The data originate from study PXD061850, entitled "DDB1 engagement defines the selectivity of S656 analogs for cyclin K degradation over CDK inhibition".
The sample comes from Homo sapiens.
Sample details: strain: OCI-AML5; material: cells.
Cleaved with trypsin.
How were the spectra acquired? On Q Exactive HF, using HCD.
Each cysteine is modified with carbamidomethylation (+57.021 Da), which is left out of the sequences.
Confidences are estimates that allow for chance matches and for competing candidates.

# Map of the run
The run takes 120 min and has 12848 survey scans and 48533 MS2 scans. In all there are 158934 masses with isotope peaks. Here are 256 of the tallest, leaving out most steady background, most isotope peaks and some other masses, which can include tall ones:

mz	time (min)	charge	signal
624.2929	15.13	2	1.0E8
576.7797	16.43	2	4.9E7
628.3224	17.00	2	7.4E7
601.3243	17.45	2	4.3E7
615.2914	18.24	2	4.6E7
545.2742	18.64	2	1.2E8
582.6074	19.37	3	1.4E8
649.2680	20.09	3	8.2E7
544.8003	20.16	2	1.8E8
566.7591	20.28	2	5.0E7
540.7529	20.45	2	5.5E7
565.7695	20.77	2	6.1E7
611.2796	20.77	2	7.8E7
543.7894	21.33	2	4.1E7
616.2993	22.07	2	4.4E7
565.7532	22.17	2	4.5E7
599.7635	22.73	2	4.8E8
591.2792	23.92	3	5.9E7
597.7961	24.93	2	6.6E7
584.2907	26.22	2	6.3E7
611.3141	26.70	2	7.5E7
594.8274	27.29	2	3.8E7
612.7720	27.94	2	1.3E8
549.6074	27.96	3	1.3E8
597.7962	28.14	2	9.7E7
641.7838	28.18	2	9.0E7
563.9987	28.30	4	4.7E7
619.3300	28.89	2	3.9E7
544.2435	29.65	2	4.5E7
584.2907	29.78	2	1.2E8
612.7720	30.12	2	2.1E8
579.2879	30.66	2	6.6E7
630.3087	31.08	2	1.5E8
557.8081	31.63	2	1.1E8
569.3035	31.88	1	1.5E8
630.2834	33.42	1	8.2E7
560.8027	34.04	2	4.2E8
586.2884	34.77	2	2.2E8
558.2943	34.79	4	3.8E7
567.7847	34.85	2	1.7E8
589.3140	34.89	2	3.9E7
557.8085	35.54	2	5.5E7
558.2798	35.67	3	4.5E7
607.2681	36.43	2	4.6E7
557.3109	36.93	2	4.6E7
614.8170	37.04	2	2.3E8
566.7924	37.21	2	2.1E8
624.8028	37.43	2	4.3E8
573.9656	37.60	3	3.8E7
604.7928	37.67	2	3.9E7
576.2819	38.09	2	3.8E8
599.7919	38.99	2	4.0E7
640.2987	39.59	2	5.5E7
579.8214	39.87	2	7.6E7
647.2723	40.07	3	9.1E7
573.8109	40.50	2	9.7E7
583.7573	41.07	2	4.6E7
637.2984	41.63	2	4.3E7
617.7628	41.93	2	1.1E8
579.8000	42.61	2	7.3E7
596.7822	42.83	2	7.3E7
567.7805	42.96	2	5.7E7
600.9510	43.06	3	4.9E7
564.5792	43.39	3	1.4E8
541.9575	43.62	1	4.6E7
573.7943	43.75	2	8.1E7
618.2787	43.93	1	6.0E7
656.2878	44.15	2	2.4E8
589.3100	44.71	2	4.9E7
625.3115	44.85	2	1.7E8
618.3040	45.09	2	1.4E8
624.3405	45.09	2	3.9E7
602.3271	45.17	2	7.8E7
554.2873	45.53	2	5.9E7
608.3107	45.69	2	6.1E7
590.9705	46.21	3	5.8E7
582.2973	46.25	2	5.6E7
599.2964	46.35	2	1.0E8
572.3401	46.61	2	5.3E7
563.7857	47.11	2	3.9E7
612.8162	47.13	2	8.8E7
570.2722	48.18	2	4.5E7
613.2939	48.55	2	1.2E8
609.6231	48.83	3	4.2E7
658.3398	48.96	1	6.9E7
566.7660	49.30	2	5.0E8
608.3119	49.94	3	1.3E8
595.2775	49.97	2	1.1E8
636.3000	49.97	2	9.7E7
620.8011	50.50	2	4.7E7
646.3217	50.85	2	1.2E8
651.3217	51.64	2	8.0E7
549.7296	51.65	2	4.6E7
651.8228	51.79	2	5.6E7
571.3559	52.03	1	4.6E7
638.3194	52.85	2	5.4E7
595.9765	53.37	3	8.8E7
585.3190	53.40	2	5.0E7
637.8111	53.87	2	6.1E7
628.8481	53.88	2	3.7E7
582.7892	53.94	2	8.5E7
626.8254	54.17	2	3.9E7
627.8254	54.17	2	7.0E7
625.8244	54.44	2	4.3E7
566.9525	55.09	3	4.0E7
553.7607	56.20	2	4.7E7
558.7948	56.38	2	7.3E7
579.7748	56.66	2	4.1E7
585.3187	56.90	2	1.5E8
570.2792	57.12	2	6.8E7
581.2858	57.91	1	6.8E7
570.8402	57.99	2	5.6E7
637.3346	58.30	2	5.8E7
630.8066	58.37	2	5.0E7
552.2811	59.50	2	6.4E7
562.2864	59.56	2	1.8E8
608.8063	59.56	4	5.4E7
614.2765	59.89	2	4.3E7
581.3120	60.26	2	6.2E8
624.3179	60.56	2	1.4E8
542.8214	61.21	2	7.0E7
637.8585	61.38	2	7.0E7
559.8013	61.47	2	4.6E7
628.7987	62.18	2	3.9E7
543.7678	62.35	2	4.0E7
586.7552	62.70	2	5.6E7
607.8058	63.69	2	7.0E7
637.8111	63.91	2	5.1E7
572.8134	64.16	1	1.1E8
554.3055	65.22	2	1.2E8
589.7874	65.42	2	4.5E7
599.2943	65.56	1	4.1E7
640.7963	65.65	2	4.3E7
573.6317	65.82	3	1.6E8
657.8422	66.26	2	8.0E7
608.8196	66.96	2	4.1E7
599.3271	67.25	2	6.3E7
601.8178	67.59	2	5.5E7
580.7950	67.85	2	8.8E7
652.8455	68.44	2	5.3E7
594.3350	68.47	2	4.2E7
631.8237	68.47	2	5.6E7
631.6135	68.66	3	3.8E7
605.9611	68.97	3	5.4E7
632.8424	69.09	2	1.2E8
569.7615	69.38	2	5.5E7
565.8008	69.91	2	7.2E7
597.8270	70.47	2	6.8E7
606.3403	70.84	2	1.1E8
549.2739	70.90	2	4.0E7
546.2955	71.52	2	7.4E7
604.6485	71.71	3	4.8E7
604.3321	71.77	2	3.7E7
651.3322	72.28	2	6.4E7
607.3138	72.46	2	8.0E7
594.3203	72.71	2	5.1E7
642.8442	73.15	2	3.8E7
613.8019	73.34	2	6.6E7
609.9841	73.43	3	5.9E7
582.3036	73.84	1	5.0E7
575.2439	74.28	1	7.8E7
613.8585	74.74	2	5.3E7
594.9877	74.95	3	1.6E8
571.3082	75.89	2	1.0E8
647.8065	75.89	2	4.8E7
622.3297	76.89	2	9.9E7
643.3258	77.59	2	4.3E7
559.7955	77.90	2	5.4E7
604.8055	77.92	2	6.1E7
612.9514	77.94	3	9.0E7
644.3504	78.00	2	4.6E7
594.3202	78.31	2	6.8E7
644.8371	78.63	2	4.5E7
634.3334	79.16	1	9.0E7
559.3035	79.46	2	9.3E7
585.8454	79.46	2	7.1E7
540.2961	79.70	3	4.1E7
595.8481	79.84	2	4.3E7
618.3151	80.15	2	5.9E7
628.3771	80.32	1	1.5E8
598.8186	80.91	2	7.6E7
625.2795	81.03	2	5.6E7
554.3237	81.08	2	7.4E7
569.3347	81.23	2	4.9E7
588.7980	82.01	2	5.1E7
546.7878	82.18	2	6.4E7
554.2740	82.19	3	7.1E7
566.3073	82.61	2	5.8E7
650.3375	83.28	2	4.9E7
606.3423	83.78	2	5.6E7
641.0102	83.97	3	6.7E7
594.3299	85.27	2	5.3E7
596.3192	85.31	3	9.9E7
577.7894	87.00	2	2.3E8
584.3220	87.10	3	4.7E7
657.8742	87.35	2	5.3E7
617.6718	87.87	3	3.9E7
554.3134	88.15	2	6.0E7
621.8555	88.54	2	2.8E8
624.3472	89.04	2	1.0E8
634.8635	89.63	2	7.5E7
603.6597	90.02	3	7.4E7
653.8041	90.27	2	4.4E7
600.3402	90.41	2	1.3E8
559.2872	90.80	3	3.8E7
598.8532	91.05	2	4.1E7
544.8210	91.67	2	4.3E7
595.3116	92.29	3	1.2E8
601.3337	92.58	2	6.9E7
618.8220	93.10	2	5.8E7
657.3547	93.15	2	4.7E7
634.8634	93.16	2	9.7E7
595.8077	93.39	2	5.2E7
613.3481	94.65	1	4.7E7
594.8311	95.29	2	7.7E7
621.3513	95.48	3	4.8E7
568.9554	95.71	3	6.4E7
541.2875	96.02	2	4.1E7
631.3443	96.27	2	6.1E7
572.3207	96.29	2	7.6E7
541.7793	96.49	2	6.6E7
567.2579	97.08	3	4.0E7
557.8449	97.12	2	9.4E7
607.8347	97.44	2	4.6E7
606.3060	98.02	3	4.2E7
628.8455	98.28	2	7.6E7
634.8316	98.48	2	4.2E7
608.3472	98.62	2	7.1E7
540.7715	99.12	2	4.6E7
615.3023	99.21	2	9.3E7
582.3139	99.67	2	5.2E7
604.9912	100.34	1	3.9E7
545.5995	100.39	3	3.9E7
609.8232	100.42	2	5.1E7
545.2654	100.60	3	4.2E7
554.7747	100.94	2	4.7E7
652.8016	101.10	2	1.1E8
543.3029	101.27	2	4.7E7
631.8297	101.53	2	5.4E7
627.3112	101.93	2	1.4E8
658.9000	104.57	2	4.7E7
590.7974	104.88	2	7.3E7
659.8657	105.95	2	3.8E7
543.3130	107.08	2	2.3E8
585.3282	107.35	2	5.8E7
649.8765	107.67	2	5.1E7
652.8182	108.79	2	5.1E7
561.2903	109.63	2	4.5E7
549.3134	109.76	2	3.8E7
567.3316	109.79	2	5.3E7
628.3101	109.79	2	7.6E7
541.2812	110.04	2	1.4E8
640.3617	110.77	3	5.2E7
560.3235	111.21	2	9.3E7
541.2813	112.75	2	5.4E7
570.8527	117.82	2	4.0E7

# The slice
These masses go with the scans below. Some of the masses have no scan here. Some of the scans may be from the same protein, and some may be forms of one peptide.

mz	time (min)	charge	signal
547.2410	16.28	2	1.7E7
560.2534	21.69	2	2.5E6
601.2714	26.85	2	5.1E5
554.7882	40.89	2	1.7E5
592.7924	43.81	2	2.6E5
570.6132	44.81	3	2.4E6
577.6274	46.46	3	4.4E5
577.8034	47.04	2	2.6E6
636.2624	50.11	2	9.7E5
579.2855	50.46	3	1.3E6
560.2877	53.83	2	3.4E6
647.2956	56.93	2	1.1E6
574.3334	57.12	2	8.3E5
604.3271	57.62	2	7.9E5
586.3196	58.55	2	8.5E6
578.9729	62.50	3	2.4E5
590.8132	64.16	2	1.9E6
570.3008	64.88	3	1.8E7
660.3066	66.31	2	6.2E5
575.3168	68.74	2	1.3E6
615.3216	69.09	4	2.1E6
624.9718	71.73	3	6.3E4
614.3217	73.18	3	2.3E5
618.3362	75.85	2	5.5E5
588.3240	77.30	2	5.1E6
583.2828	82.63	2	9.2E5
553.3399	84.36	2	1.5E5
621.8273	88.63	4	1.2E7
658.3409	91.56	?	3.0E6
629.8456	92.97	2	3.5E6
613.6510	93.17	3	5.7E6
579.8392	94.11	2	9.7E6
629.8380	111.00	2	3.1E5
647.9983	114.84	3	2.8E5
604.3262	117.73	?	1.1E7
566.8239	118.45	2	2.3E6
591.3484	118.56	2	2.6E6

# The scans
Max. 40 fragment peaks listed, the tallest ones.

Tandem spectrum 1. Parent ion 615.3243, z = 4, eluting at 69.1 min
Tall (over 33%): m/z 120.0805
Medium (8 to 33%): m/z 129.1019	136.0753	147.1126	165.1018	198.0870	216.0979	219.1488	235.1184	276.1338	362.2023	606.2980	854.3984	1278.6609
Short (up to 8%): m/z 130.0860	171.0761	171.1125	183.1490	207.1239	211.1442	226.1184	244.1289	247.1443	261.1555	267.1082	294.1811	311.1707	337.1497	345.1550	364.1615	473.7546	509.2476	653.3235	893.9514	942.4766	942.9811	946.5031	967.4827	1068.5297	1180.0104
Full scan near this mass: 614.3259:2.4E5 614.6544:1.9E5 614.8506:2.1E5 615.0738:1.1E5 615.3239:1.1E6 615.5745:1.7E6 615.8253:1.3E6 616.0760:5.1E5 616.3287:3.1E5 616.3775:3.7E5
Assigned peaks: {"Imm-F": 120.08, "y1-H2O": 129.10, "y1-NH3": 130.09, "Imm-Y": 136.08, "y1": 147.11, "internal LP-CO": 183.15, "internal QS-H2O": 198.09, "internal PH-CO": 207.12, "internal LP": 211.14, "internal QS": 216.10, "a2": 219.15, "internal PH": 235.12, "y2-NH3": 244.13, "b2": 247.14, "y2": 261.16, "internal HE": 267.11, "internal FQ": 276.13, "y3": 362.20, "internal PHE": 364.16, "internal HENK": 509.25, "internal PHENK": 606.30, "y5": 653.32, "y7": 854.40, "y15²⁺": 893.95, "y16²⁺": 942.48, "y16²⁺ 13C": 942.98, "y8": 967.48, "y9": 1068.53, "y11": 1278.66}
Peptide: VFQSLPHENKPLTLSNYQTNK
Assignment confidence: 99%
Source protein: Cystatin-B (CSTB, P04080)

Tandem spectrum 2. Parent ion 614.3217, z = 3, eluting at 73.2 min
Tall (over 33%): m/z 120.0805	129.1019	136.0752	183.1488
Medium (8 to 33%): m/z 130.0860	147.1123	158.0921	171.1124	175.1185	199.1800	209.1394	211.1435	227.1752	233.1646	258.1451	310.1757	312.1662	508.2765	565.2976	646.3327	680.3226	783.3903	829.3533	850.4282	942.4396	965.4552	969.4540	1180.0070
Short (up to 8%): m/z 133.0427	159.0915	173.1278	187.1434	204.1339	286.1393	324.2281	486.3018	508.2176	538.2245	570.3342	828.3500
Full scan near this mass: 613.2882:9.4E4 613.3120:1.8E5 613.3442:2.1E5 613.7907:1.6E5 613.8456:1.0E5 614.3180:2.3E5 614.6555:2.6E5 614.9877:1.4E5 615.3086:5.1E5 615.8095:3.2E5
Assigned peaks: {"y1-H2O": 129.10, "y1-NH3": 130.09, "Imm-Y": 136.08, "y1": 147.11, "internal GL": 171.11, "a2": 183.15, "internal IL-CO": 199.18, "b2": 211.14, "internal IL": 227.18, "internal DGL": 286.14, "y2": 310.18, "b3": 324.23, "y4": 508.28, "y5": 565.30, "y6": 680.32, "y8": 850.43, "y9": 965.46}
Peptide: PILLTNSHDGLDGPTYK
Assignment confidence: 99%
Source protein: Proteasome activator complex subunit 3 (PSME3, P61289)

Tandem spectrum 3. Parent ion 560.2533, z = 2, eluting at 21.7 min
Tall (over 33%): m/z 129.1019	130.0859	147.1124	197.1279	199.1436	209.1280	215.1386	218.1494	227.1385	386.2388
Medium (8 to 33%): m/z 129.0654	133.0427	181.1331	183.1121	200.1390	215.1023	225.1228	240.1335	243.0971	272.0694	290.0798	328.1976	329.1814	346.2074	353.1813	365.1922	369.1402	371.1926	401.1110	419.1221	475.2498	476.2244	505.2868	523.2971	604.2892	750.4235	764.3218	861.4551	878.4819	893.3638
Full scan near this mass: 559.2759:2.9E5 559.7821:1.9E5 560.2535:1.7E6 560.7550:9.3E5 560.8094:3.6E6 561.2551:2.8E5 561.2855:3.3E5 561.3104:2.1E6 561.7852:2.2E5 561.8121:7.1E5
Assigned peaks: {"y1-H2O": 129.10, "y1-NH3": 130.09, "Imm-C(cam)": 133.04, "y1": 147.11, "a2": 199.14, "y2-H2O": 200.14, "b2-H2O": 209.13, "y2": 218.15, "b2": 227.14, "y3-H2O": 328.20, "y3-NH3": 329.18, "y3": 346.21, "internal ECE-H2O": 401.11, "internal ECE": 419.12, "y4": 475.25, "y5": 604.29, "y6": 764.32, "y7": 893.36}
Peptide: (+26)-LSECEEQAK
Assignment confidence: 90%
Source protein: Staphylococcal nuclease domain-containing protein 1 (SND1, Q7KZF4)

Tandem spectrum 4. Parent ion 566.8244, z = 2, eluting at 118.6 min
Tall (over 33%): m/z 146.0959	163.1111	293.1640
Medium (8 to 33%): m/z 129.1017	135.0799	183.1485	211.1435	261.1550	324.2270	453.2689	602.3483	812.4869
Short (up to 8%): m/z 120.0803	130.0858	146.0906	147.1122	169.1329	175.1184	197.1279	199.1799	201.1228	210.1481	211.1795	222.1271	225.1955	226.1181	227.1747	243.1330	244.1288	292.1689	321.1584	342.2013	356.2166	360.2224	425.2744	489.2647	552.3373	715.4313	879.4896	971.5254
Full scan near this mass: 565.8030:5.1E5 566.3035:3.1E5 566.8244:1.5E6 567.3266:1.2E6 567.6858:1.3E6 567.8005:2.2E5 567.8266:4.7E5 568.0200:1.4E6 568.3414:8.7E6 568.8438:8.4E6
Assigned peaks: {"Imm-F": 120.08, "y1-H2O": 129.10, "y1-NH3": 130.09, "a1": 146.10, "y1": 147.11, "internal PL-CO": 183.15, "internal LI-CO": 199.18, "internal PL": 211.14, "internal LI": 227.17, "internal IE": 243.13, "y2-NH3": 244.13, "y2": 261.16, "a2": 293.16, "b2": 321.16, "internal PLI": 324.23, "internal IEV": 342.20, "internal LIE": 356.22, "y3": 360.22, "internal PLIE": 453.27, "y4": 489.26, "internal PLIEV": 552.34, "y5": 602.35, "y6": 715.43, "y7": 812.49}
Peptide: (+26)-FFPLIEVNK
Assignment confidence: 90%
Source protein: Replication protein A 70 kDa DNA-binding subunit (RPA1, P27694)

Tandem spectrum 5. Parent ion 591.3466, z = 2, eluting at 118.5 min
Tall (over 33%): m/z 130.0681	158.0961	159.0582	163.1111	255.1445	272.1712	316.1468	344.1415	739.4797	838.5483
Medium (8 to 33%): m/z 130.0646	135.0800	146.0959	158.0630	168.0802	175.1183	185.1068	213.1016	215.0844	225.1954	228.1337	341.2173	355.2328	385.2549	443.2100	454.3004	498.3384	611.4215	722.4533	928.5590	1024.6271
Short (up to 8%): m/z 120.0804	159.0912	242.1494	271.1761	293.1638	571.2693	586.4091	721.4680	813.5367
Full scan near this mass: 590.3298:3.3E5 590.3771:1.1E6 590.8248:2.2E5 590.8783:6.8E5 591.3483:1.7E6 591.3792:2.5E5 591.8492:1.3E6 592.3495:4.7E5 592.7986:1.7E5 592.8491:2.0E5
Assigned peaks: {"a1": 130.07, "b1": 158.06, "Imm-W": 159.09, "y1": 175.12, "internal VQ": 228.13, "internal QL": 242.15, "y2-NH3": 255.14, "y2": 272.17, "a2": 316.15, "internal VQL": 341.22, "b2": 344.14, "internal QLL": 355.23, "y3": 385.25, "b3": 443.21, "internal VQLL": 454.30, "y4": 498.34, "b4": 571.27, "y5": 611.42, "y6-NH3": 722.45, "y6": 739.48, "y7": 838.55, "y8": 1024.63}
Peptide: (+26)-MWVQLLIPR
Assignment confidence: 90%
Source protein: Proteasome activator complex subunit 3 (PSME3, P61289)

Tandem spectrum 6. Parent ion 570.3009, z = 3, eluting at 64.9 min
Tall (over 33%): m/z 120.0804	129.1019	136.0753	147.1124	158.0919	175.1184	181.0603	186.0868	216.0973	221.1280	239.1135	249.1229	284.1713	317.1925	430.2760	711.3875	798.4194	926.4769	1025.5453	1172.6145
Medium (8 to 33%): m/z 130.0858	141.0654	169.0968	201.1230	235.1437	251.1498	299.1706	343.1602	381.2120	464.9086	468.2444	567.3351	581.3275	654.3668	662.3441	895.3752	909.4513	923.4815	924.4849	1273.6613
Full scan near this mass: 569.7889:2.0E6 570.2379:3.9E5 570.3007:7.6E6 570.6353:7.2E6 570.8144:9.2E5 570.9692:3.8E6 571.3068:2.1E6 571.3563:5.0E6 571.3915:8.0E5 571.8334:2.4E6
Assigned peaks: {"Imm-F": 120.08, "a2": 158.09, "y1": 175.12, "b2": 186.09, "internal TF-CO": 221.13, "internal HT": 239.11, "internal TF": 249.12, "internal IH": 251.15, "y5²⁺": 284.17, "b3": 299.17, "y3": 317.19, "y4": 430.28, "y5": 567.34, "y6": 654.37, "y7": 711.39, "y8": 798.42, "y9-NH3": 909.45, "y9": 926.48, "y10": 1025.55, "y11": 1172.61, "y12": 1273.66}
Peptide: NAIHTFVQSGSHLAAR
Assignment confidence: 99%
Source protein: Catalase (CAT, P04040)
Probably mixed in: SQLNDISSFK/2 at m/z 569.79, with y1 147.11, b2 216.10, y3 381.21, y4 468.24, y5 581.33, y8 923.48

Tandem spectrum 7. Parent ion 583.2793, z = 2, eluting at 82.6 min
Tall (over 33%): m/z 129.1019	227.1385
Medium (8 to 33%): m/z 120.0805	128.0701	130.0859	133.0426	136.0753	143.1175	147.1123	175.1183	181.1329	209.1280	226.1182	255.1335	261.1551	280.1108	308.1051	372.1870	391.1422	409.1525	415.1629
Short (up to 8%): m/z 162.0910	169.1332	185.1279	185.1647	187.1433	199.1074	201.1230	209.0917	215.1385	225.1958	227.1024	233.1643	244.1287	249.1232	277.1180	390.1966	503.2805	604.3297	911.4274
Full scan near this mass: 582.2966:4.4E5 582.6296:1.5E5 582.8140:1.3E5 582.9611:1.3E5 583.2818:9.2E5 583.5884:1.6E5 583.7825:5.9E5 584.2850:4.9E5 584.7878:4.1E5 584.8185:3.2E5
Assigned peaks: {"Imm-F": 120.08, "a1": 128.07, "y1-H2O": 129.10, "y1-NH3": 130.09, "Imm-C(cam)": 133.04, "y1": 147.11, "internal TI-CO": 187.14, "internal TI": 215.14, "a2": 227.14, "y2-NH3": 244.13, "internal FT": 249.12, "b2": 255.13, "y2": 261.16, "internal CF-CO": 280.11, "internal CF": 308.11, "y3-H2O": 372.19, "y3": 390.20, "internal CFT-H2O": 391.14, "internal CFT": 409.15, "b3": 415.16, "y4": 503.28, "y5": 604.33, "y7": 911.43}
Peptide: (+26)-EVCFTIENK
Assignment confidence: 90%
Source protein: Staphylococcal nuclease domain-containing protein 1 (SND1, Q7KZF4)

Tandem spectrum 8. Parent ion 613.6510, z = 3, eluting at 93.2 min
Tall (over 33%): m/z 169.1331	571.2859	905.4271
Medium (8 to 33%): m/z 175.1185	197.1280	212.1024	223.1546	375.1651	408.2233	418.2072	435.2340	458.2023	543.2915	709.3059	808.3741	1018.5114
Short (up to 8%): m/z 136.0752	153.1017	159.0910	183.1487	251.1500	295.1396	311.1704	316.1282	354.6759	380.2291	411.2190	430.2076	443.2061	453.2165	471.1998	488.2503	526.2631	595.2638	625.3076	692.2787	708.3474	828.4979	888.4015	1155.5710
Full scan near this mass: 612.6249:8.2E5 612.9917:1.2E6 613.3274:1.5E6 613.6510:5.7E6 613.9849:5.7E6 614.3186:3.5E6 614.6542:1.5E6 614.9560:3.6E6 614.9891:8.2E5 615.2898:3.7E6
Assigned peaks: {"Imm-Y": 136.08, "a2": 169.13, "y1": 175.12, "b2": 197.13, "internal PN": 212.10, "internal LH-CO": 223.15, "internal LH": 251.15, "internal PVN": 311.17, "internal PNY": 375.17, "a4": 380.23, "b4": 408.22, "b7²⁺": 411.22, "y3-NH3": 418.21, "y3": 435.23, "y7²⁺": 453.22, "internal PVNC": 471.20, "internal PNYL": 488.25, "a5": 543.29, "b5": 571.29, "y4": 595.26, "internal PNYLH": 625.31, "y5-NH3": 692.28, "y5": 709.31, "y6": 808.37, "y7-NH3": 888.40, "y7": 905.43, "y8": 1018.51, "y9": 1155.57}
Peptide: (+26)-LGPNYLHIPVNCPYR
Assignment confidence: 90%
Source protein: Catalase (CAT, P04040)

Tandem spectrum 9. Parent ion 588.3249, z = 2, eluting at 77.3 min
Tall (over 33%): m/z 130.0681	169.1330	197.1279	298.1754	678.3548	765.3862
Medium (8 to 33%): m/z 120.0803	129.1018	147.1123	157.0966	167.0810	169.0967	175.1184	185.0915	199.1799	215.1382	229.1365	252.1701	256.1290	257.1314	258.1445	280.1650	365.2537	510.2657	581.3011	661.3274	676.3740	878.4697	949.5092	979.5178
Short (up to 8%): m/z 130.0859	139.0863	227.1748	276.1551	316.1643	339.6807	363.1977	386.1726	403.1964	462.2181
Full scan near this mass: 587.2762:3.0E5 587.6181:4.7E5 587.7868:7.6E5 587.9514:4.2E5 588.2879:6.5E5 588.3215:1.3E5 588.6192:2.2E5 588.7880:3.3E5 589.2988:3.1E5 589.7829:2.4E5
Assigned peaks: {"Imm-F": 120.08, "internal SP-CO": 157.10, "internal SP-H2O": 167.08, "internal PA": 169.10, "a2": 169.13, "y1": 175.12, "internal SP": 185.09, "b2": 197.13, "internal TL": 215.14, "internal SPA": 256.13, "b3-H2O": 280.17, "b3": 298.18, "internal PAF": 316.16, "y6²⁺": 339.68, "y3": 363.20, "internal SPAF": 403.20, "y4": 510.27, "y5": 581.30, "y6-NH3": 661.33, "y6": 678.35, "y7": 765.39, "y8": 878.47, "y9": 979.52}
Peptide: (+26)-LGTLSPAFSTR
Assignment confidence: 85%
Source protein: Staphylococcal nuclease domain-containing protein 1 (SND1, Q7KZF4)

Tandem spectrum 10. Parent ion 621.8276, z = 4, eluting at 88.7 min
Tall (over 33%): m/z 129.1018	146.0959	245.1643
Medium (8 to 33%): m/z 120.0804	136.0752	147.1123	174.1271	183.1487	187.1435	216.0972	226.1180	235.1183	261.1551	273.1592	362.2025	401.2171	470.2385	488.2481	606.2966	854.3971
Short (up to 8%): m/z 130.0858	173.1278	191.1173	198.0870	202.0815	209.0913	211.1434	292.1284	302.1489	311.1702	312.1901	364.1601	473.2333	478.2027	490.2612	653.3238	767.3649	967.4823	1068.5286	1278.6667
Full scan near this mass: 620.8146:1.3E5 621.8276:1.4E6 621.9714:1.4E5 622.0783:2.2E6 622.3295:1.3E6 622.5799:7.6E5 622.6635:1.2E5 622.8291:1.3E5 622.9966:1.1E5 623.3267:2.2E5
Compared with scan 1, the neutral mass is about 26.01 Da heavier. Shared peaks include scan 1's y1, y2, y3, y5, y7, y8, y9 and y11. Shifted by that mass: that scan's b2 to 273.16.
Assigned peaks: {"Imm-F": 120.08, "y1-H2O": 129.10, "y1-NH3": 130.09, "Imm-Y": 136.08, "y1": 147.11, "internal LP-CO": 183.15, "internal QS-H2O": 198.09, "internal SN": 202.08, "internal LP": 211.14, "internal QS": 216.10, "internal PH": 235.12, "a2": 245.16, "y2": 261.16, "b2": 273.16, "internal YQ": 292.13, "internal PLT": 312.19, "y3": 362.20, "internal PHE": 364.16, "b3": 401.22, "b4-H2O": 470.24, "y4-NH3": 473.23, "internal PHEN": 478.20, "b4": 488.25, "y4": 490.26, "internal PHENK": 606.30, "y5": 653.32, "y6": 767.36, "y7": 854.40, "y8": 967.48, "y9": 1068.53, "y11": 1278.67}
Peptide: (+26)-VFQSLPHENKPLTLSNYQTNK
Assignment confidence: 90%
Source protein: Cystatin-B (CSTB, P04080)

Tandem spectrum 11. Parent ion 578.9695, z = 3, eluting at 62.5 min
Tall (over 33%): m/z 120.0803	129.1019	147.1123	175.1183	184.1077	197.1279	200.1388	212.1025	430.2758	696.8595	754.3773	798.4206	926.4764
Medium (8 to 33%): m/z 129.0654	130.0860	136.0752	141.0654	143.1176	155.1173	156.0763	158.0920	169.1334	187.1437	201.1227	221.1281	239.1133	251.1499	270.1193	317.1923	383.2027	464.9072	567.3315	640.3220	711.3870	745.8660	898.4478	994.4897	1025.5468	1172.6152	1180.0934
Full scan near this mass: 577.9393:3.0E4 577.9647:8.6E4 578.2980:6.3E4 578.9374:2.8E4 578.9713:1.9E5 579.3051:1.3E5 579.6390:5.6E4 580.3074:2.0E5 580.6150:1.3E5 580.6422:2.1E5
Against scan 6, this peptide measures about 26.01 Da heavier. The peaks in common include scan 6's y3, y4, y5, y7, y8, y9, y10 and y11.
Assigned peaks: {"Imm-F": 120.08, "b1": 141.07, "y1-NH3": 158.09, "y1": 175.12, "a2": 184.11, "b2": 212.10, "internal HT": 239.11, "internal IH": 251.15, "y3": 317.19, "y4": 430.28, "y5": 567.33, "y13-H2O²⁺": 696.86, "y7": 711.39, "y8": 798.42, "y9": 926.48, "y10": 1025.55, "y11": 1172.62}
Peptide: (+26)-NAIHTFVQSGSHLAAR
Assignment confidence: 90%
Source protein: Catalase (CAT, P04040)

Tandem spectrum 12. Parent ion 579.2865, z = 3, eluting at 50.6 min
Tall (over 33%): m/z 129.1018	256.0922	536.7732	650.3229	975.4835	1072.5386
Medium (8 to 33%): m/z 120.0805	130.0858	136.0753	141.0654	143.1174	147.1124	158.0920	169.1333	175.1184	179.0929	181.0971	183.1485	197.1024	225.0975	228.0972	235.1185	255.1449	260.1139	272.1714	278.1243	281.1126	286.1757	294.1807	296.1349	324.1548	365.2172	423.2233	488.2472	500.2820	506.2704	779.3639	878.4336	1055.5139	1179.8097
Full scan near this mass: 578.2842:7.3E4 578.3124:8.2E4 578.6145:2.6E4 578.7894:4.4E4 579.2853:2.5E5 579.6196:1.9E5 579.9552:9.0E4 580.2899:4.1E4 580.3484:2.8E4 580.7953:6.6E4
Assigned peaks: {"Imm-Y": 136.08, "b1": 141.07, "y1-NH3": 158.09, "y1": 175.12, "internal SH-CO": 197.10, "internal SH": 225.10, "a2": 228.10, "internal HP": 235.12, "y2-NH3": 255.14, "b2": 256.09, "y2": 272.17, "internal ASH-H2O": 278.12, "internal PPV": 294.18, "internal ASH": 296.13, "internal PPVE": 423.22, "y9²⁺": 488.25, "y4": 506.27, "y10²⁺": 536.77, "y6": 650.32, "y7": 779.36, "y8": 878.43, "y9": 975.48, "y10-NH3": 1055.51, "y10": 1072.54}
Peptide: (+26)-NDIASHPPVEGSYAPR
Assignment confidence: 90%
Source protein: Staphylococcal nuclease domain-containing protein 1 (SND1, Q7KZF4)

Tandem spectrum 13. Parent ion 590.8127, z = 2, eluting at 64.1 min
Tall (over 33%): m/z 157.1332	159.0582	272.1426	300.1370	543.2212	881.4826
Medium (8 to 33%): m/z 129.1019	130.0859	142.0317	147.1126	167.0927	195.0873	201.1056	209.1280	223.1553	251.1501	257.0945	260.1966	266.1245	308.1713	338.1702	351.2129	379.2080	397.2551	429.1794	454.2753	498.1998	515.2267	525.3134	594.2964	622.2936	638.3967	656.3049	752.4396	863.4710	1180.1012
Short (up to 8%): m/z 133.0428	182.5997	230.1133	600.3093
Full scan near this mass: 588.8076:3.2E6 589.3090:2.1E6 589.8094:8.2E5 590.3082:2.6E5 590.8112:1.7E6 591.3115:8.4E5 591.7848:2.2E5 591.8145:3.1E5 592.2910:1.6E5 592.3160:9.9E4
Assigned peaks: {"y1-H2O": 129.10, "y1-NH3": 130.09, "Imm-C(cam)": 133.04, "y1": 147.11, "internal GH-CO": 167.09, "internal GH": 195.09, "internal HL-CO": 223.16, "internal HL": 251.15, "y2": 260.20, "internal AGH": 266.12, "a2": 272.14, "b2": 300.14, "internal GHL": 308.17, "internal IAGH": 379.21, "y3": 397.26, "b3": 429.18, "y4": 454.28, "a4": 515.23, "y5": 525.31, "b4": 543.22, "y6": 638.40, "b5": 656.30, "y7": 752.44, "y8-H2O": 863.47, "y8": 881.48}
Peptide: (+26)-LCENIAGHLK
Assignment confidence: 90%
Source protein: Catalase (CAT, P04040)

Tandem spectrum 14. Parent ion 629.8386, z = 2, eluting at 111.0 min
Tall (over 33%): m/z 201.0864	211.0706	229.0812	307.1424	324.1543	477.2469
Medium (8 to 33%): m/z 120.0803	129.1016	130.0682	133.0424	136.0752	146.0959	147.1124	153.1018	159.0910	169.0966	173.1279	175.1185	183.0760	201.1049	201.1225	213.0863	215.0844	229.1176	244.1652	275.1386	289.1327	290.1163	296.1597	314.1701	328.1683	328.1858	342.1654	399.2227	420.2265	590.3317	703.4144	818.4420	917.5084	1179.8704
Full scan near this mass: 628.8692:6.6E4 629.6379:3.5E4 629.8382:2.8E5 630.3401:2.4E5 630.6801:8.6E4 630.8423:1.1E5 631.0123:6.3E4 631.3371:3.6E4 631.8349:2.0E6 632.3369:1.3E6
Assigned peaks: {"y1-H2O": 129.10, "Imm-C(cam)": 133.04, "y1": 147.11, "internal SL-CO": 173.13, "a2": 201.09, "internal SL": 201.12, "b2-H2O": 211.07, "b2": 229.08, "internal DI": 229.12, "y2-H2O": 289.13, "y2-NH3": 290.12, "y2": 307.14, "a3": 314.17, "b3-H2O": 324.15, "internal LVD": 328.19, "b3": 342.17, "internal DIIG": 399.22, "y3": 420.23, "y4": 477.25, "y5": 590.33, "y6": 703.41, "y7": 818.44, "y8": 917.51}
Peptide: (+26)-DSLVDIIGICK
Assignment confidence: 90%
Source protein: Replication protein A 70 kDa DNA-binding subunit (RPA1, P27694)

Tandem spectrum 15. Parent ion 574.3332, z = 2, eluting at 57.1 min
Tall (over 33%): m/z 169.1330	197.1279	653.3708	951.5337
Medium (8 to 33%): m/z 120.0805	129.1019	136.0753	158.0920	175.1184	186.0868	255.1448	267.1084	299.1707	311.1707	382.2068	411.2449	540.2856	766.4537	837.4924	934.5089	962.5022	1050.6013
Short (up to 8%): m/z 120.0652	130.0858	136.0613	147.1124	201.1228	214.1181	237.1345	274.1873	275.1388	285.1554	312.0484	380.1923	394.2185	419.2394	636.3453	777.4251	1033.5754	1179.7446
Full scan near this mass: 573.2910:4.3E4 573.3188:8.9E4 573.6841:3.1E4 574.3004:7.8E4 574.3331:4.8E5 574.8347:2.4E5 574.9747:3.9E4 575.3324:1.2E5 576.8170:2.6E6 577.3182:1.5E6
Assigned peaks: {"y1-NH3": 158.09, "a2": 169.13, "y1": 175.12, "internal NA": 186.09, "b2": 197.13, "internal VN": 214.12, "internal HV": 237.13, "internal EH": 267.11, "y2": 274.19, "internal VNA": 285.16, "internal NAI": 299.17, "b3": 311.17, "internal IEH": 380.19, "b4": 382.21, "y3-NH3": 394.22, "y3": 411.24, "y4": 540.29, "y5-NH3": 636.35, "y5": 653.37, "y6": 766.45, "y7": 837.49, "y8-NH3": 934.51, "y8": 951.53, "y9-NH3": 1033.58, "y9": 1050.60}
Peptide: PVNAIIEHVR
Assignment confidence: 99%
Source protein: Staphylococcal nuclease domain-containing protein 1 (SND1, Q7KZF4)

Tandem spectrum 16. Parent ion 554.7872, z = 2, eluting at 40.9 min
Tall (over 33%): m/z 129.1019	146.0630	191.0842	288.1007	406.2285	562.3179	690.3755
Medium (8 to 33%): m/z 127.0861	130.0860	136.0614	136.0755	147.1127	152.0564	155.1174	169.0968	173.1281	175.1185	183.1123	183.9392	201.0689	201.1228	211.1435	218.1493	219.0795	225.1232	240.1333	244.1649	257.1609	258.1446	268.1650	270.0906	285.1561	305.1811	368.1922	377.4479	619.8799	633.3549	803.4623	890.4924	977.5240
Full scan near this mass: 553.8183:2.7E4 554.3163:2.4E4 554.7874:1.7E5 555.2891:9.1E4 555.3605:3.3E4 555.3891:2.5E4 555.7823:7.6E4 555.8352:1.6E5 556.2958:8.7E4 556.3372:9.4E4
Assigned peaks: {"y1-H2O": 129.10, "y1-NH3": 130.09, "y1": 147.11, "a2": 191.08, "b2-H2O": 201.07, "y2-NH3": 201.12, "y2": 218.15, "b2": 219.08, "internal SLG-H2O": 240.13, "internal SLG": 258.14, "internal GAGV": 285.16, "b3-H2O": 288.10, "y3": 305.18, "y4": 406.23, "y6": 562.32, "y7": 633.35, "y8": 690.38, "y9": 803.46, "y10": 890.49, "y11": 977.52}
Peptide: MSSLGAGVTSAK
Assignment confidence: 99%
Source protein: Protein Jumonji (JARID2, Q92833)

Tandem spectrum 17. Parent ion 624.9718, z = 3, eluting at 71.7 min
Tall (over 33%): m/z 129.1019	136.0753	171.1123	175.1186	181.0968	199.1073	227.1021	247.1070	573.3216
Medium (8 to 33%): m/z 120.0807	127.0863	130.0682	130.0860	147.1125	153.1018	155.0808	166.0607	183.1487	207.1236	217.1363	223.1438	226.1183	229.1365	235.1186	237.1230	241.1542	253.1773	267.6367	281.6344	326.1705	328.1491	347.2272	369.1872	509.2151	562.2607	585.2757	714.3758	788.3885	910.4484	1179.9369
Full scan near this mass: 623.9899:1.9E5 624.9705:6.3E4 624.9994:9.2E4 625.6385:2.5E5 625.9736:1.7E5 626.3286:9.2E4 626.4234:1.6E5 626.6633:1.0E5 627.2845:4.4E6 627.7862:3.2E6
Assigned peaks: {"y1-H2O": 129.10, "y1-NH3": 130.09, "Imm-Y": 136.08, "y1": 147.11, "a2": 171.11, "b2-H2O": 181.10, "b2": 199.11, "b5²⁺": 281.63, "internal PEV": 326.17, "b3": 328.15, "y3": 347.23, "b5": 562.26, "y5": 573.32}
Peptide: (+26)-ATEPHMLETYTPEVTK
Assignment confidence: 40%
Source protein: Exportin-7 (XPO7, Q9UIA9), if the peptide is right

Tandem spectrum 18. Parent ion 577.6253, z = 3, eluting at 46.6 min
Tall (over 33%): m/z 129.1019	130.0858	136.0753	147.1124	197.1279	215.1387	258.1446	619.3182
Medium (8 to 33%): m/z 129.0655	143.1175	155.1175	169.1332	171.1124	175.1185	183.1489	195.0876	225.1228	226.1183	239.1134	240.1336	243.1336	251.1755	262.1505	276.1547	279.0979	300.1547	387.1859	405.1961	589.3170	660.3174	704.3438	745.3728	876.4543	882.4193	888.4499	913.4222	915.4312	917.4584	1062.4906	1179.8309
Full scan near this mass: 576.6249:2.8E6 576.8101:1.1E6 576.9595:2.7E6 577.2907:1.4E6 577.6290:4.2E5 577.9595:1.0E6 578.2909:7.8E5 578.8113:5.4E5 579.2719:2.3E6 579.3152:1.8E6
Assigned peaks: {"y1-H2O": 129.10, "y1-NH3": 130.09, "y1": 147.11, "y2-H2O": 258.14, "y2": 276.15, "y3-H2O": 387.19, "y3": 405.20, "b14-H2O²⁺": 619.32, "b10": 915.43}
Peptide: KGSGVGEQDGGLIGAEEK
Assignment confidence: 60%
Source protein: Amyloid beta precursor like protein 2 (APLP2, Q06481), if the peptide is right
Probably mixed in: ELGLEKDDKDAIEEK/3 at m/z 577.96, with b2 243.13, b3 300.15, y5 589.32, y6 704.34, y9 1062.49

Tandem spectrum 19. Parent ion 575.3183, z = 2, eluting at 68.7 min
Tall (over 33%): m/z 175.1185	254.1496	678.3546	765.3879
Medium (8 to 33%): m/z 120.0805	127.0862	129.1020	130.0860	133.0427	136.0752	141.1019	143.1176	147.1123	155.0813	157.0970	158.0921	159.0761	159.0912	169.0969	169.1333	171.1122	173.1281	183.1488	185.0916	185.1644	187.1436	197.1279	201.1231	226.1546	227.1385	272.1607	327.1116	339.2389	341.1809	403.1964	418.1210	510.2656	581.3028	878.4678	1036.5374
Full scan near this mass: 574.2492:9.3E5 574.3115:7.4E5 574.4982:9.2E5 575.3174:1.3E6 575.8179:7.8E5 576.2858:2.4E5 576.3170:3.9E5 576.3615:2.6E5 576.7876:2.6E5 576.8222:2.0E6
Compared with scan 9, the neutral mass is about 26.01 Da lighter. The peaks in common include scan 9's y1, y4, y5, y6, y7 and y8. Shifted by that mass: that scan's b2 to 171.11, b3 to 272.16.
Assigned peaks: {"Imm-F": 120.08, "internal PA-CO": 141.10, "a2": 143.12, "internal SP-CO": 157.10, "y1-NH3": 158.09, "internal GT": 159.08, "internal PA": 169.10, "b2": 171.11, "internal LS-CO": 173.13, "y1": 175.12, "internal SP": 185.09, "internal LS": 201.12, "b3-H2O": 254.15, "b3": 272.16, "internal SPAF": 403.20, "y4": 510.27, "y5": 581.30, "y6": 678.35, "y7": 765.39, "y8": 878.47, "y10": 1036.54}
Peptide: LGTLSPAFSTR
Assignment confidence: 99%
Source protein: Staphylococcal nuclease domain-containing protein 1 (SND1, Q7KZF4)

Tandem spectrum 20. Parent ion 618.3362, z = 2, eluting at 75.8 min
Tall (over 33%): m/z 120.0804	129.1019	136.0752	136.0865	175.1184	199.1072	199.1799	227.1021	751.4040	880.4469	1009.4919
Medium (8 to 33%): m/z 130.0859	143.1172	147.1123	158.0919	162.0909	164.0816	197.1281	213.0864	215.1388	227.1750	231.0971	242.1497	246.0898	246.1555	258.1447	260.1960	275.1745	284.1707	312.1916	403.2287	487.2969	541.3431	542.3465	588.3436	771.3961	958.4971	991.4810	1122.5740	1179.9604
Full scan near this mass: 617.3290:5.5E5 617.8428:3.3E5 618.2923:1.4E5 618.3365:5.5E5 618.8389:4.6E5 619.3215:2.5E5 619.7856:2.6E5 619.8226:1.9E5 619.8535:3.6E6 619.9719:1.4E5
Assigned peaks: {"Imm-Y": 136.08, "y1-NH3": 158.09, "y1": 175.12, "a2": 199.18, "b2": 227.18, "internal QL": 242.15, "y2": 246.16, "y4": 487.30, "y5": 588.34, "y6": 751.40, "y7": 880.45, "y8-H2O": 991.48, "y8": 1009.49, "y9": 1122.57}
Peptide: LLEEYTQLAR
Assignment confidence: 99%
Source protein: Deaminated glutathione amidase (NIT1, Q86X76)

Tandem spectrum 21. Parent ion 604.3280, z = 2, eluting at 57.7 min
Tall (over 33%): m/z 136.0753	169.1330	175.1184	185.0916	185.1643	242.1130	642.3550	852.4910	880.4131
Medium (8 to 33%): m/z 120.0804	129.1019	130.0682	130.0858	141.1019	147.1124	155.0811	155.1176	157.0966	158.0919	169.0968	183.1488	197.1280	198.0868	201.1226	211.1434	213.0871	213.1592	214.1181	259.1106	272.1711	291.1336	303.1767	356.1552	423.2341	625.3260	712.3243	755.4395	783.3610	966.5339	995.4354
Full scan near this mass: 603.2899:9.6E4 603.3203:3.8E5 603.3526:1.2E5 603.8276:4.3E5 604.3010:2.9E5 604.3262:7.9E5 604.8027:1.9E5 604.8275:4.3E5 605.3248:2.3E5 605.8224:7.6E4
Assigned peaks: {"y1-NH3": 158.09, "y1": 175.12, "a2": 214.12, "b2": 242.11, "y2": 303.18, "b3": 356.16, "y5-NH3": 625.33, "y5": 642.36, "y6": 755.44, "y7": 852.49, "y8": 966.53}
Peptide: (+26)-TNNPLPLEQR
Assignment confidence: 80%
Source protein: Exportin-7 (XPO7, Q9UIA9), if the peptide is right

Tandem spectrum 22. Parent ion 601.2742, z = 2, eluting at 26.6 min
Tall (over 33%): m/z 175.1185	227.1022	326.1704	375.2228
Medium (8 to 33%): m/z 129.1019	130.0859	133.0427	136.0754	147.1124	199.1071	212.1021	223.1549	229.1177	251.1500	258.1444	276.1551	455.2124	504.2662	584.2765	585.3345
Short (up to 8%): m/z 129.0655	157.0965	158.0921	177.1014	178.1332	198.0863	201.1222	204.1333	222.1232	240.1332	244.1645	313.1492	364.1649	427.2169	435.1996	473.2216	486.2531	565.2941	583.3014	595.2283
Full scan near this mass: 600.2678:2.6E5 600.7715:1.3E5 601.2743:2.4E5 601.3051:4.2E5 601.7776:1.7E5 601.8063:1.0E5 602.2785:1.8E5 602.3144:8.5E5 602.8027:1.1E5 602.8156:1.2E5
Assigned peaks: {"y1-H2O": 129.10, "y1-NH3": 130.09, "Imm-C(cam)": 133.04, "y1": 147.11, "y2": 204.13, "a2": 223.15, "b2": 251.15, "y3": 364.16, "y4": 435.20, "y5": 595.23}
Peptide: HIENICACGK
Assignment confidence: 99%
Source protein: Zinc finger and BTB domain-containing protein 1 (ZBTB1, Q9Y2K1)

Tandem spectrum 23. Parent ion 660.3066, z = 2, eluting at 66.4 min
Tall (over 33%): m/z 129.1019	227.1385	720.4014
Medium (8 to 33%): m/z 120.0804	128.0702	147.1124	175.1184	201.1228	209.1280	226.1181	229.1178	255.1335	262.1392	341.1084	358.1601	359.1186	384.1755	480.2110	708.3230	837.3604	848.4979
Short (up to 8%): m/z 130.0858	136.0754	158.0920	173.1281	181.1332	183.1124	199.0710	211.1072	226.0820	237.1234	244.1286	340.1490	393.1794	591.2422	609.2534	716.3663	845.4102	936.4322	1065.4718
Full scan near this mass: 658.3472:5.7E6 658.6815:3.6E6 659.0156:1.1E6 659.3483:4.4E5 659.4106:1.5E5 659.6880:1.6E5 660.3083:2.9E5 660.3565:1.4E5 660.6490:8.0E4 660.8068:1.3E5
Assigned peaks: {"a1": 128.07, "y1-H2O": 129.10, "y1-NH3": 130.09, "y1": 147.11, "internal VE-CO": 201.12, "internal VE-H2O": 211.11, "a2": 227.14, "internal VE": 229.12, "b2-H2O": 237.12, "y2-H2O": 244.13, "b2": 255.13, "y2": 262.14, "internal EVE-H2O": 340.15, "internal EVE": 358.16, "b3": 384.18, "y3": 393.18, "y4": 480.21, "y5-H2O": 591.24, "y5": 609.25, "y6": 708.32, "y7": 837.36, "y8": 936.43, "y9": 1065.47}
Peptide: (+26)-EVEVEVESMDK
Assignment confidence: 85%
Source protein: Staphylococcal nuclease domain-containing protein 1 (SND1, Q7KZF4)

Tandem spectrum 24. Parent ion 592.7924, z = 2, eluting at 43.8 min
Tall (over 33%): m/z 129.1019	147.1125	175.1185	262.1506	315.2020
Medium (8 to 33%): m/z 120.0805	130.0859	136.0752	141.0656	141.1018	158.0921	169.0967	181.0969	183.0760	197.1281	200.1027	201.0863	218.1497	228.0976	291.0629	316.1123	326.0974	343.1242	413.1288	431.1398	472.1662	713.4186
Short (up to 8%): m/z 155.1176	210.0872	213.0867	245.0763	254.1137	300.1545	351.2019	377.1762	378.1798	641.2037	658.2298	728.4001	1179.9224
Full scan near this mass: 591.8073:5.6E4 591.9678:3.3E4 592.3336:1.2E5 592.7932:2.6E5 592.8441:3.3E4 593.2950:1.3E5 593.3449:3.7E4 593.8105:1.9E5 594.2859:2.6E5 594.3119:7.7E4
Assigned peaks: {"y1-H2O": 129.10, "y1-NH3": 130.09, "b1": 141.07, "internal PA-CO": 141.10, "y1": 147.11, "internal PA": 169.10, "internal EA-H2O": 183.08, "internal VP": 197.13, "a2": 200.10, "internal EA": 201.09, "b2-H2O": 210.09, "y2": 218.15, "b2": 228.10, "internal DE": 245.08, "internal ADL": 300.15, "y3": 315.20, "internal DEA": 316.11, "b3-NH3": 326.10, "b3": 343.12, "internal DEAD": 431.14, "b4": 472.17, "b6-NH3": 641.20, "b6": 658.23, "y7": 713.42}
Peptide: (+26)-NSDEADLVPAK
Assignment confidence: 85%
Source protein: Chromobox protein homolog 1 (CBX1, P83916)

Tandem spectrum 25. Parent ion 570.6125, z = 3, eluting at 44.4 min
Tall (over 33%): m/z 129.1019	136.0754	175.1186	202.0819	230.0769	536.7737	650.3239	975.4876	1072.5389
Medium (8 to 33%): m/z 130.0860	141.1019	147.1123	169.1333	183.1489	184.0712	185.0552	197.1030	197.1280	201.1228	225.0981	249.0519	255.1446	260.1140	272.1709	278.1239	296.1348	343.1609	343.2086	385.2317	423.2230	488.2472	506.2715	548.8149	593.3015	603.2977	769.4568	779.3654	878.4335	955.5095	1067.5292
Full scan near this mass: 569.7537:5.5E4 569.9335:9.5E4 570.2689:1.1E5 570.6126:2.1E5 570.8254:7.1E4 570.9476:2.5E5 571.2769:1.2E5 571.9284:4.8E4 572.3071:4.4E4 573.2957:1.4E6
Compared with scan 12, this peptide measures about 26.02 Da lighter. Shared peaks include that scan's y4, y6, y7, y8, y9, y9²⁺, y10 and y10²⁺. Shifted by that mass: that scan's b2 to 230.08.
Assigned peaks: {"Imm-Y": 136.08, "internal PV-CO": 169.13, "y1": 175.12, "internal SH-CO": 197.10, "internal PV": 197.13, "a2": 202.08, "internal SH": 225.10, "b2": 230.08, "y2-NH3": 255.14, "y2": 272.17, "internal ASH-H2O": 278.12, "internal ASH": 296.13, "b3": 343.16, "y3": 343.21, "internal PPVE": 423.22, "y9²⁺": 488.25, "y4": 506.27, "y10²⁺": 536.77, "y5": 593.30, "y6": 650.32, "y7": 779.37, "y8": 878.43, "y9": 975.49, "y10": 1072.54}
Peptide: NDIASHPPVEGSYAPR
Assignment confidence: 99%
Source protein: Staphylococcal nuclease domain-containing protein 1 (SND1, Q7KZF4)

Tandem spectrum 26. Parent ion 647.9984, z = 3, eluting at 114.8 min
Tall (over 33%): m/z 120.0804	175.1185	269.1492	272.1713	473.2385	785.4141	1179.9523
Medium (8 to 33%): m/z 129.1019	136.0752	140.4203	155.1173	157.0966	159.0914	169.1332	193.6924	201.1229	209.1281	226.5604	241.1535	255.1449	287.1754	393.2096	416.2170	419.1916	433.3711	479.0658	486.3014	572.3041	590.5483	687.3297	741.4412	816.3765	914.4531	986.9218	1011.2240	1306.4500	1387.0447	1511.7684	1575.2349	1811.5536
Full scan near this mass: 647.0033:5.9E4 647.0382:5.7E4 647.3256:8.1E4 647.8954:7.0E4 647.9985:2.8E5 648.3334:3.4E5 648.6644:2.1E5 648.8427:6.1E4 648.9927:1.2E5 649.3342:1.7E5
Assigned peaks: {"Imm-F": 120.08, "internal GV-CO": 129.10, "internal GV": 157.10, "y1": 175.12, "a2": 241.15, "y2-NH3": 255.14, "b2": 269.15, "y2": 272.17, "y7²⁺": 393.21, "b3": 416.22, "internal FGVD": 419.19, "b4": 473.24, "y4": 486.30, "b5": 572.30, "b6": 687.33, "y7": 785.41, "b7": 816.38, "y8": 914.45}
Peptide: (+26)-IEFGVDEVIEPSDTLPR
Assignment confidence: 90%
Source protein: Ubiquitin carboxyl-terminal hydrolase 10 (USP10, Q14694)

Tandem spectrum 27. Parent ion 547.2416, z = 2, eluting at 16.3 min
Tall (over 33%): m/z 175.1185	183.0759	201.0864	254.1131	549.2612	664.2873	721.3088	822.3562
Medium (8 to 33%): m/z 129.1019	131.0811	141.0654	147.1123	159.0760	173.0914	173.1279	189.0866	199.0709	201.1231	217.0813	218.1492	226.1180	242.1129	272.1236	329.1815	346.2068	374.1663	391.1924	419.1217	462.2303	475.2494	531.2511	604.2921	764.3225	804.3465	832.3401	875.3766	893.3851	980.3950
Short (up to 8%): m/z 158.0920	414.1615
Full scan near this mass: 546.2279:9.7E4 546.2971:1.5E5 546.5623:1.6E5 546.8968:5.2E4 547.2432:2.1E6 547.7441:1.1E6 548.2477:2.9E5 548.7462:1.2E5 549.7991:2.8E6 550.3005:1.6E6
Compared with scan 3, this peptide measures about 26.02 Da lighter. The peaks in common include scan 3's y1, y2, y3, y4, y5 and y6.
Assigned peaks: {"y1-H2O": 129.10, "y1": 147.11, "a2": 173.13, "b2": 201.12, "y2": 218.15, "y3-NH3": 329.18, "y3": 346.21, "y4": 475.25, "y5": 604.29, "y6": 764.32, "y8": 980.40}
Peptide: LSECEEQAK
Assignment confidence: 90%
Source protein: Staphylococcal nuclease domain-containing protein 1 (SND1, Q7KZF4)

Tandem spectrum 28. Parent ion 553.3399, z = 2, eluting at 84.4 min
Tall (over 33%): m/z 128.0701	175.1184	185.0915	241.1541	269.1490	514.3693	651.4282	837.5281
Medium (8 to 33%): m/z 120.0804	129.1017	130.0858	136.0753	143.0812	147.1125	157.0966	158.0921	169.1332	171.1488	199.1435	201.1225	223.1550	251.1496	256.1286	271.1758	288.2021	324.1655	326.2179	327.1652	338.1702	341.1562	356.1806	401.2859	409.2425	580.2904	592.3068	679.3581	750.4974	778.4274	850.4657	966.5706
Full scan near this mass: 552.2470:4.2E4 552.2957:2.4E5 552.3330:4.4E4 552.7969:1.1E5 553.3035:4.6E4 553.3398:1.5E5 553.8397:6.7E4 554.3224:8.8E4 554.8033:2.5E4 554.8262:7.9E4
Assigned peaks: {"y1-NH3": 158.09, "y1": 175.12, "internal HI-CO": 223.16, "a2": 241.15, "internal HI": 251.15, "b2": 269.15, "y2-NH3": 271.18, "y2": 288.20, "internal SVH": 324.17, "y5²⁺": 326.22, "b3-H2O": 338.17, "b3": 356.18, "y3": 401.29, "y4": 514.37, "b5": 592.31, "y5": 651.43, "y6": 750.50, "y7": 837.53, "y8": 966.57}
Peptide: (+26)-LESVHIILR
Assignment confidence: 90%
Source protein: Exportin-7 (XPO7, Q9UIA9)

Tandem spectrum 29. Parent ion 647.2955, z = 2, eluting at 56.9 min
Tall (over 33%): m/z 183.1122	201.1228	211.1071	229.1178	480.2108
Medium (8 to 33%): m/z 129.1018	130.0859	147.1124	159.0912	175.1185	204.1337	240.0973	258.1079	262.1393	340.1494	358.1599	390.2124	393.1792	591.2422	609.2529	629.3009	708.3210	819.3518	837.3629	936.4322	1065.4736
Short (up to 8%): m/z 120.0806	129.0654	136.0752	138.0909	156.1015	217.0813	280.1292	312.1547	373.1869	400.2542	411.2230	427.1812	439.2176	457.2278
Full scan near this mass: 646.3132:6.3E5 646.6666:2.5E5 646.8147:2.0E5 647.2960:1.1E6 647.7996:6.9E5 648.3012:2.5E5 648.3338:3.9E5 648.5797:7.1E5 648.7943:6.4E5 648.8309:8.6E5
Relative to scan 23, the neutral mass is about 26.02 Da lighter. The peaks in common include that scan's y2, y3, y4, y5, y6, y7, y8 and y9. Moved by the same mass: scan 23's b2 to 229.12, b3 to 358.16.
Assigned peaks: {"y1-H2O": 129.10, "y1-NH3": 130.09, "y1": 147.11, "a2": 201.12, "b2-H2O": 211.11, "internal ES": 217.08, "b2": 229.12, "y2": 262.14, "b3-H2O": 340.15, "b3": 358.16, "y3": 393.18, "b4-H2O": 439.22, "b4": 457.23, "y4": 480.21, "y5-H2O": 591.24, "y5": 609.25, "y6": 708.32, "y7-H2O": 819.35, "y7": 837.36, "y8": 936.43, "y9": 1065.47}
Peptide: EVEVEVESMDK
Assignment confidence: 99%
Source protein: Staphylococcal nuclease domain-containing protein 1 (SND1, Q7KZF4)

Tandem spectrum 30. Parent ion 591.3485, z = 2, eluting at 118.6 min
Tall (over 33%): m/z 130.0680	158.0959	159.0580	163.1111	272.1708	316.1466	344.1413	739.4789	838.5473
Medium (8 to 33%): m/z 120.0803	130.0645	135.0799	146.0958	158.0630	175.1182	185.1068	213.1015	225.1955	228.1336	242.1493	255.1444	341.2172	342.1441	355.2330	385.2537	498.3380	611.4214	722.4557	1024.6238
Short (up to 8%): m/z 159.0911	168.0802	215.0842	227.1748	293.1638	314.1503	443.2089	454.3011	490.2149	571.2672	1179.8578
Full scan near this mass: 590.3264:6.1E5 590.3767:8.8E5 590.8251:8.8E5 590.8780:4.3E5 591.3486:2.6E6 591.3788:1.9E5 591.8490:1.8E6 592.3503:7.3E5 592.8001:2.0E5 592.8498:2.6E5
The same precursor as scan 5 and at about the same time. The peaks in common include scan 5's y1, y2, y3, y4, y5, y6, y7 and y8.
Assigned peaks: {"a1": 130.07, "b1": 158.06, "Imm-W": 159.09, "y1": 175.12, "internal LL": 227.17, "internal VQ": 228.13, "internal QL": 242.15, "y2-NH3": 255.14, "y2": 272.17, "a2": 316.15, "internal VQL": 341.22, "b2": 344.14, "internal QLL": 355.23, "y3": 385.25, "b3": 443.21, "internal VQLL": 454.30, "y4": 498.34, "b4": 571.27, "y5": 611.42, "y6-NH3": 722.46, "y6": 739.48, "y7": 838.55, "y8": 1024.62}
Peptide: (+26)-MWVQLLIPR
Assignment confidence: 85%
Source protein: Proteasome activator complex subunit 3 (PSME3, P61289)

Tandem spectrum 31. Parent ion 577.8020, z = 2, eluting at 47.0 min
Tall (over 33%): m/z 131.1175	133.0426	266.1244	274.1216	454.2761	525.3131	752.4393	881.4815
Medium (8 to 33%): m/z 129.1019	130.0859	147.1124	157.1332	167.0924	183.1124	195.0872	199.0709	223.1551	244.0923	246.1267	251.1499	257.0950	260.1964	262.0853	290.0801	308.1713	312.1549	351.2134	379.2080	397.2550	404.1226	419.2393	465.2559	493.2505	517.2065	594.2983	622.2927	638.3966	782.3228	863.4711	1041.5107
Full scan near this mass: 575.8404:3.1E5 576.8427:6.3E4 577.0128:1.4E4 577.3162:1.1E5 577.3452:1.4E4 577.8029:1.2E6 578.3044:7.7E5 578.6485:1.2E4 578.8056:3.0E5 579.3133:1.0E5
Relative to scan 13, the neutral mass is about 26.02 Da lighter. The peaks in common include scan 13's y1, y2, y3, y4, y5, y6, y7 and y8. Moved by the same mass: scan 13's b2 to 274.12, b4 to 517.21.
Assigned peaks: {"y1-H2O": 129.10, "y1-NH3": 130.09, "Imm-C(cam)": 133.04, "y1": 147.11, "internal GH-CO": 167.09, "internal GH": 195.09, "internal HL-CO": 223.16, "internal EN": 244.09, "a2": 246.13, "internal HL": 251.15, "y2": 260.20, "internal CE-CO": 262.09, "internal AGH": 266.12, "b2": 274.12, "internal CE": 290.08, "internal GHL": 308.17, "internal IAGH": 379.21, "y3": 397.26, "internal CEN": 404.12, "y4": 454.28, "b4": 517.21, "y5": 525.31, "y6": 638.40, "y7": 752.44, "y8-H2O": 863.47, "y8": 881.48, "y9": 1041.51}
Peptide: LCENIAGHLK
Assignment confidence: 99%
Source protein: Catalase (CAT, P04040)

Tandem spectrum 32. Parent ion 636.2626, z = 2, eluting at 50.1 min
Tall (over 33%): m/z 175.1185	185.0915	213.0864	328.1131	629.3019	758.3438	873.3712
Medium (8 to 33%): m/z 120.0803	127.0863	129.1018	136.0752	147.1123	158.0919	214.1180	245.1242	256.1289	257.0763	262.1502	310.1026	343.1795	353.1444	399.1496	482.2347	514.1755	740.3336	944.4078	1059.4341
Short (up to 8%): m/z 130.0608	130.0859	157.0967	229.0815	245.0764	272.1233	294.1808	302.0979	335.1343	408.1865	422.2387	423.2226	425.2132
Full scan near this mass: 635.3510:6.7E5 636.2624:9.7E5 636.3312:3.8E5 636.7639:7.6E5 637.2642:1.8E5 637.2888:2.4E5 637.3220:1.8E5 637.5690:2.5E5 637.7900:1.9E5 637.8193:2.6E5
Assigned peaks: {"Imm-F": 120.08, "Imm-Y": 136.08, "y1-NH3": 158.09, "y1": 175.12, "a2": 185.09, "b2": 213.09, "internal DE": 245.08, "y2-NH3": 245.12, "y2": 262.15, "internal DDA": 302.10, "b3-H2O": 310.10, "b3": 328.11, "b4": 399.15, "y3-NH3": 408.19, "y3": 425.21, "y4": 482.23, "b5": 514.18, "y5": 629.30, "y6-H2O": 740.33, "y6": 758.34, "y7": 873.37, "y8": 944.41, "y9": 1059.43}
Peptide: (+26)-ADDADEFGYSR
Assignment confidence: 90%
Source protein: Staphylococcal nuclease domain-containing protein 1 (SND1, Q7KZF4)

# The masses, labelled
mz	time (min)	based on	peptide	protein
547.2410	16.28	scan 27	LSECEEQAK	SND1
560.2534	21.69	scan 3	(+26)-LSECEEQAK	SND1
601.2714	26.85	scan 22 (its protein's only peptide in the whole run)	HIENICACGK	ZBTB1 (rests on one peptide)
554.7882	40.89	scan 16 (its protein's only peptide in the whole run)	MSSLGAGVTSAK	JARID2 (rests on one peptide)
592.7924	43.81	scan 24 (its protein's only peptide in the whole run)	(+26)-NSDEADLVPAK	CBX1 (rests on one peptide)
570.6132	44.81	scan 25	NDIASHPPVEGSYAPR	SND1
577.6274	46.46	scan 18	KGSGVGEQDGGLIGAEEK (uncertain)	APLP2, if the peptide is right
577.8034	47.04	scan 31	LCENIAGHLK	CAT
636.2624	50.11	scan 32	(+26)-ADDADEFGYSR	SND1
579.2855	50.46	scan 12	(+26)-NDIASHPPVEGSYAPR	SND1
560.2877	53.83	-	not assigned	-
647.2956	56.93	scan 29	EVEVEVESMDK	SND1
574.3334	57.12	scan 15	PVNAIIEHVR	SND1
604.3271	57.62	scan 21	(+26)-TNNPLPLEQR (uncertain)	XPO7, if the peptide is right
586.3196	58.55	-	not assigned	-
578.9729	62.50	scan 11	(+26)-NAIHTFVQSGSHLAAR	CAT
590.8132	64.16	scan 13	(+26)-LCENIAGHLK	CAT
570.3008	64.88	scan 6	NAIHTFVQSGSHLAAR	CAT
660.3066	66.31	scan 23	(+26)-EVEVEVESMDK	SND1
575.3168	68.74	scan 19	LGTLSPAFSTR	SND1
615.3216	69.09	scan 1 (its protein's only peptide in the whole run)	VFQSLPHENKPLTLSNYQTNK	CSTB (rests on one peptide)
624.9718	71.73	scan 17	(+26)-ATEPHMLETYTPEVTK (only a guess)	XPO7, if the peptide is right
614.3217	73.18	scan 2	PILLTNSHDGLDGPTYK	PSME3
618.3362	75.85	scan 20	LLEEYTQLAR	NIT1
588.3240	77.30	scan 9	(+26)-LGTLSPAFSTR	SND1
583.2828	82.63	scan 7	(+26)-EVCFTIENK	SND1
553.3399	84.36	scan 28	(+26)-LESVHIILR	XPO7
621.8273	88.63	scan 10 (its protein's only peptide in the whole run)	(+26)-VFQSLPHENKPLTLSNYQTNK	CSTB (rests on one peptide)
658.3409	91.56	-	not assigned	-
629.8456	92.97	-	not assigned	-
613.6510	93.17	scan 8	(+26)-LGPNYLHIPVNCPYR	CAT
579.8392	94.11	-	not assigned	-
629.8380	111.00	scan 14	(+26)-DSLVDIIGICK	RPA1
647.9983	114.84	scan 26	(+26)-IEFGVDEVIEPSDTLPR	USP10
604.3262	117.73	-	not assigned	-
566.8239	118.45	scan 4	(+26)-FFPLIEVNK	RPA1
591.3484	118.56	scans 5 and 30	(+26)-MWVQLLIPR	PSME3

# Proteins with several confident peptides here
- Scans 2, 5 and 30: 2 peptides of Proteasome activator complex subunit 3 (PSME3, P61289). These scans cover residues 69-85 and 138-146 of its 254 residues.
- Scans 3, 7, 9, 12, 15, 19, 23, 25, 27, 29 and 32: 7 peptides of Staphylococcal nuclease domain-containing protein 1 (SND1, Q7KZF4). These scans cover residues 94-102, 149-157, 194-203, 593-603, 716-731, 777-787 and 900-910 of its 910 residues.
- Scans 4 and 14: 2 peptides of Replication protein A 70 kDa DNA-binding subunit (RPA1, P27694). These scans cover residues 245-253 and 314-324 of its 616 residues.
- Scans 6, 8, 11, 13 and 31: 3 peptides of Catalase (CAT, P04040). These scans cover residues 366-380, 459-468 and 507-522 of its 527 residues.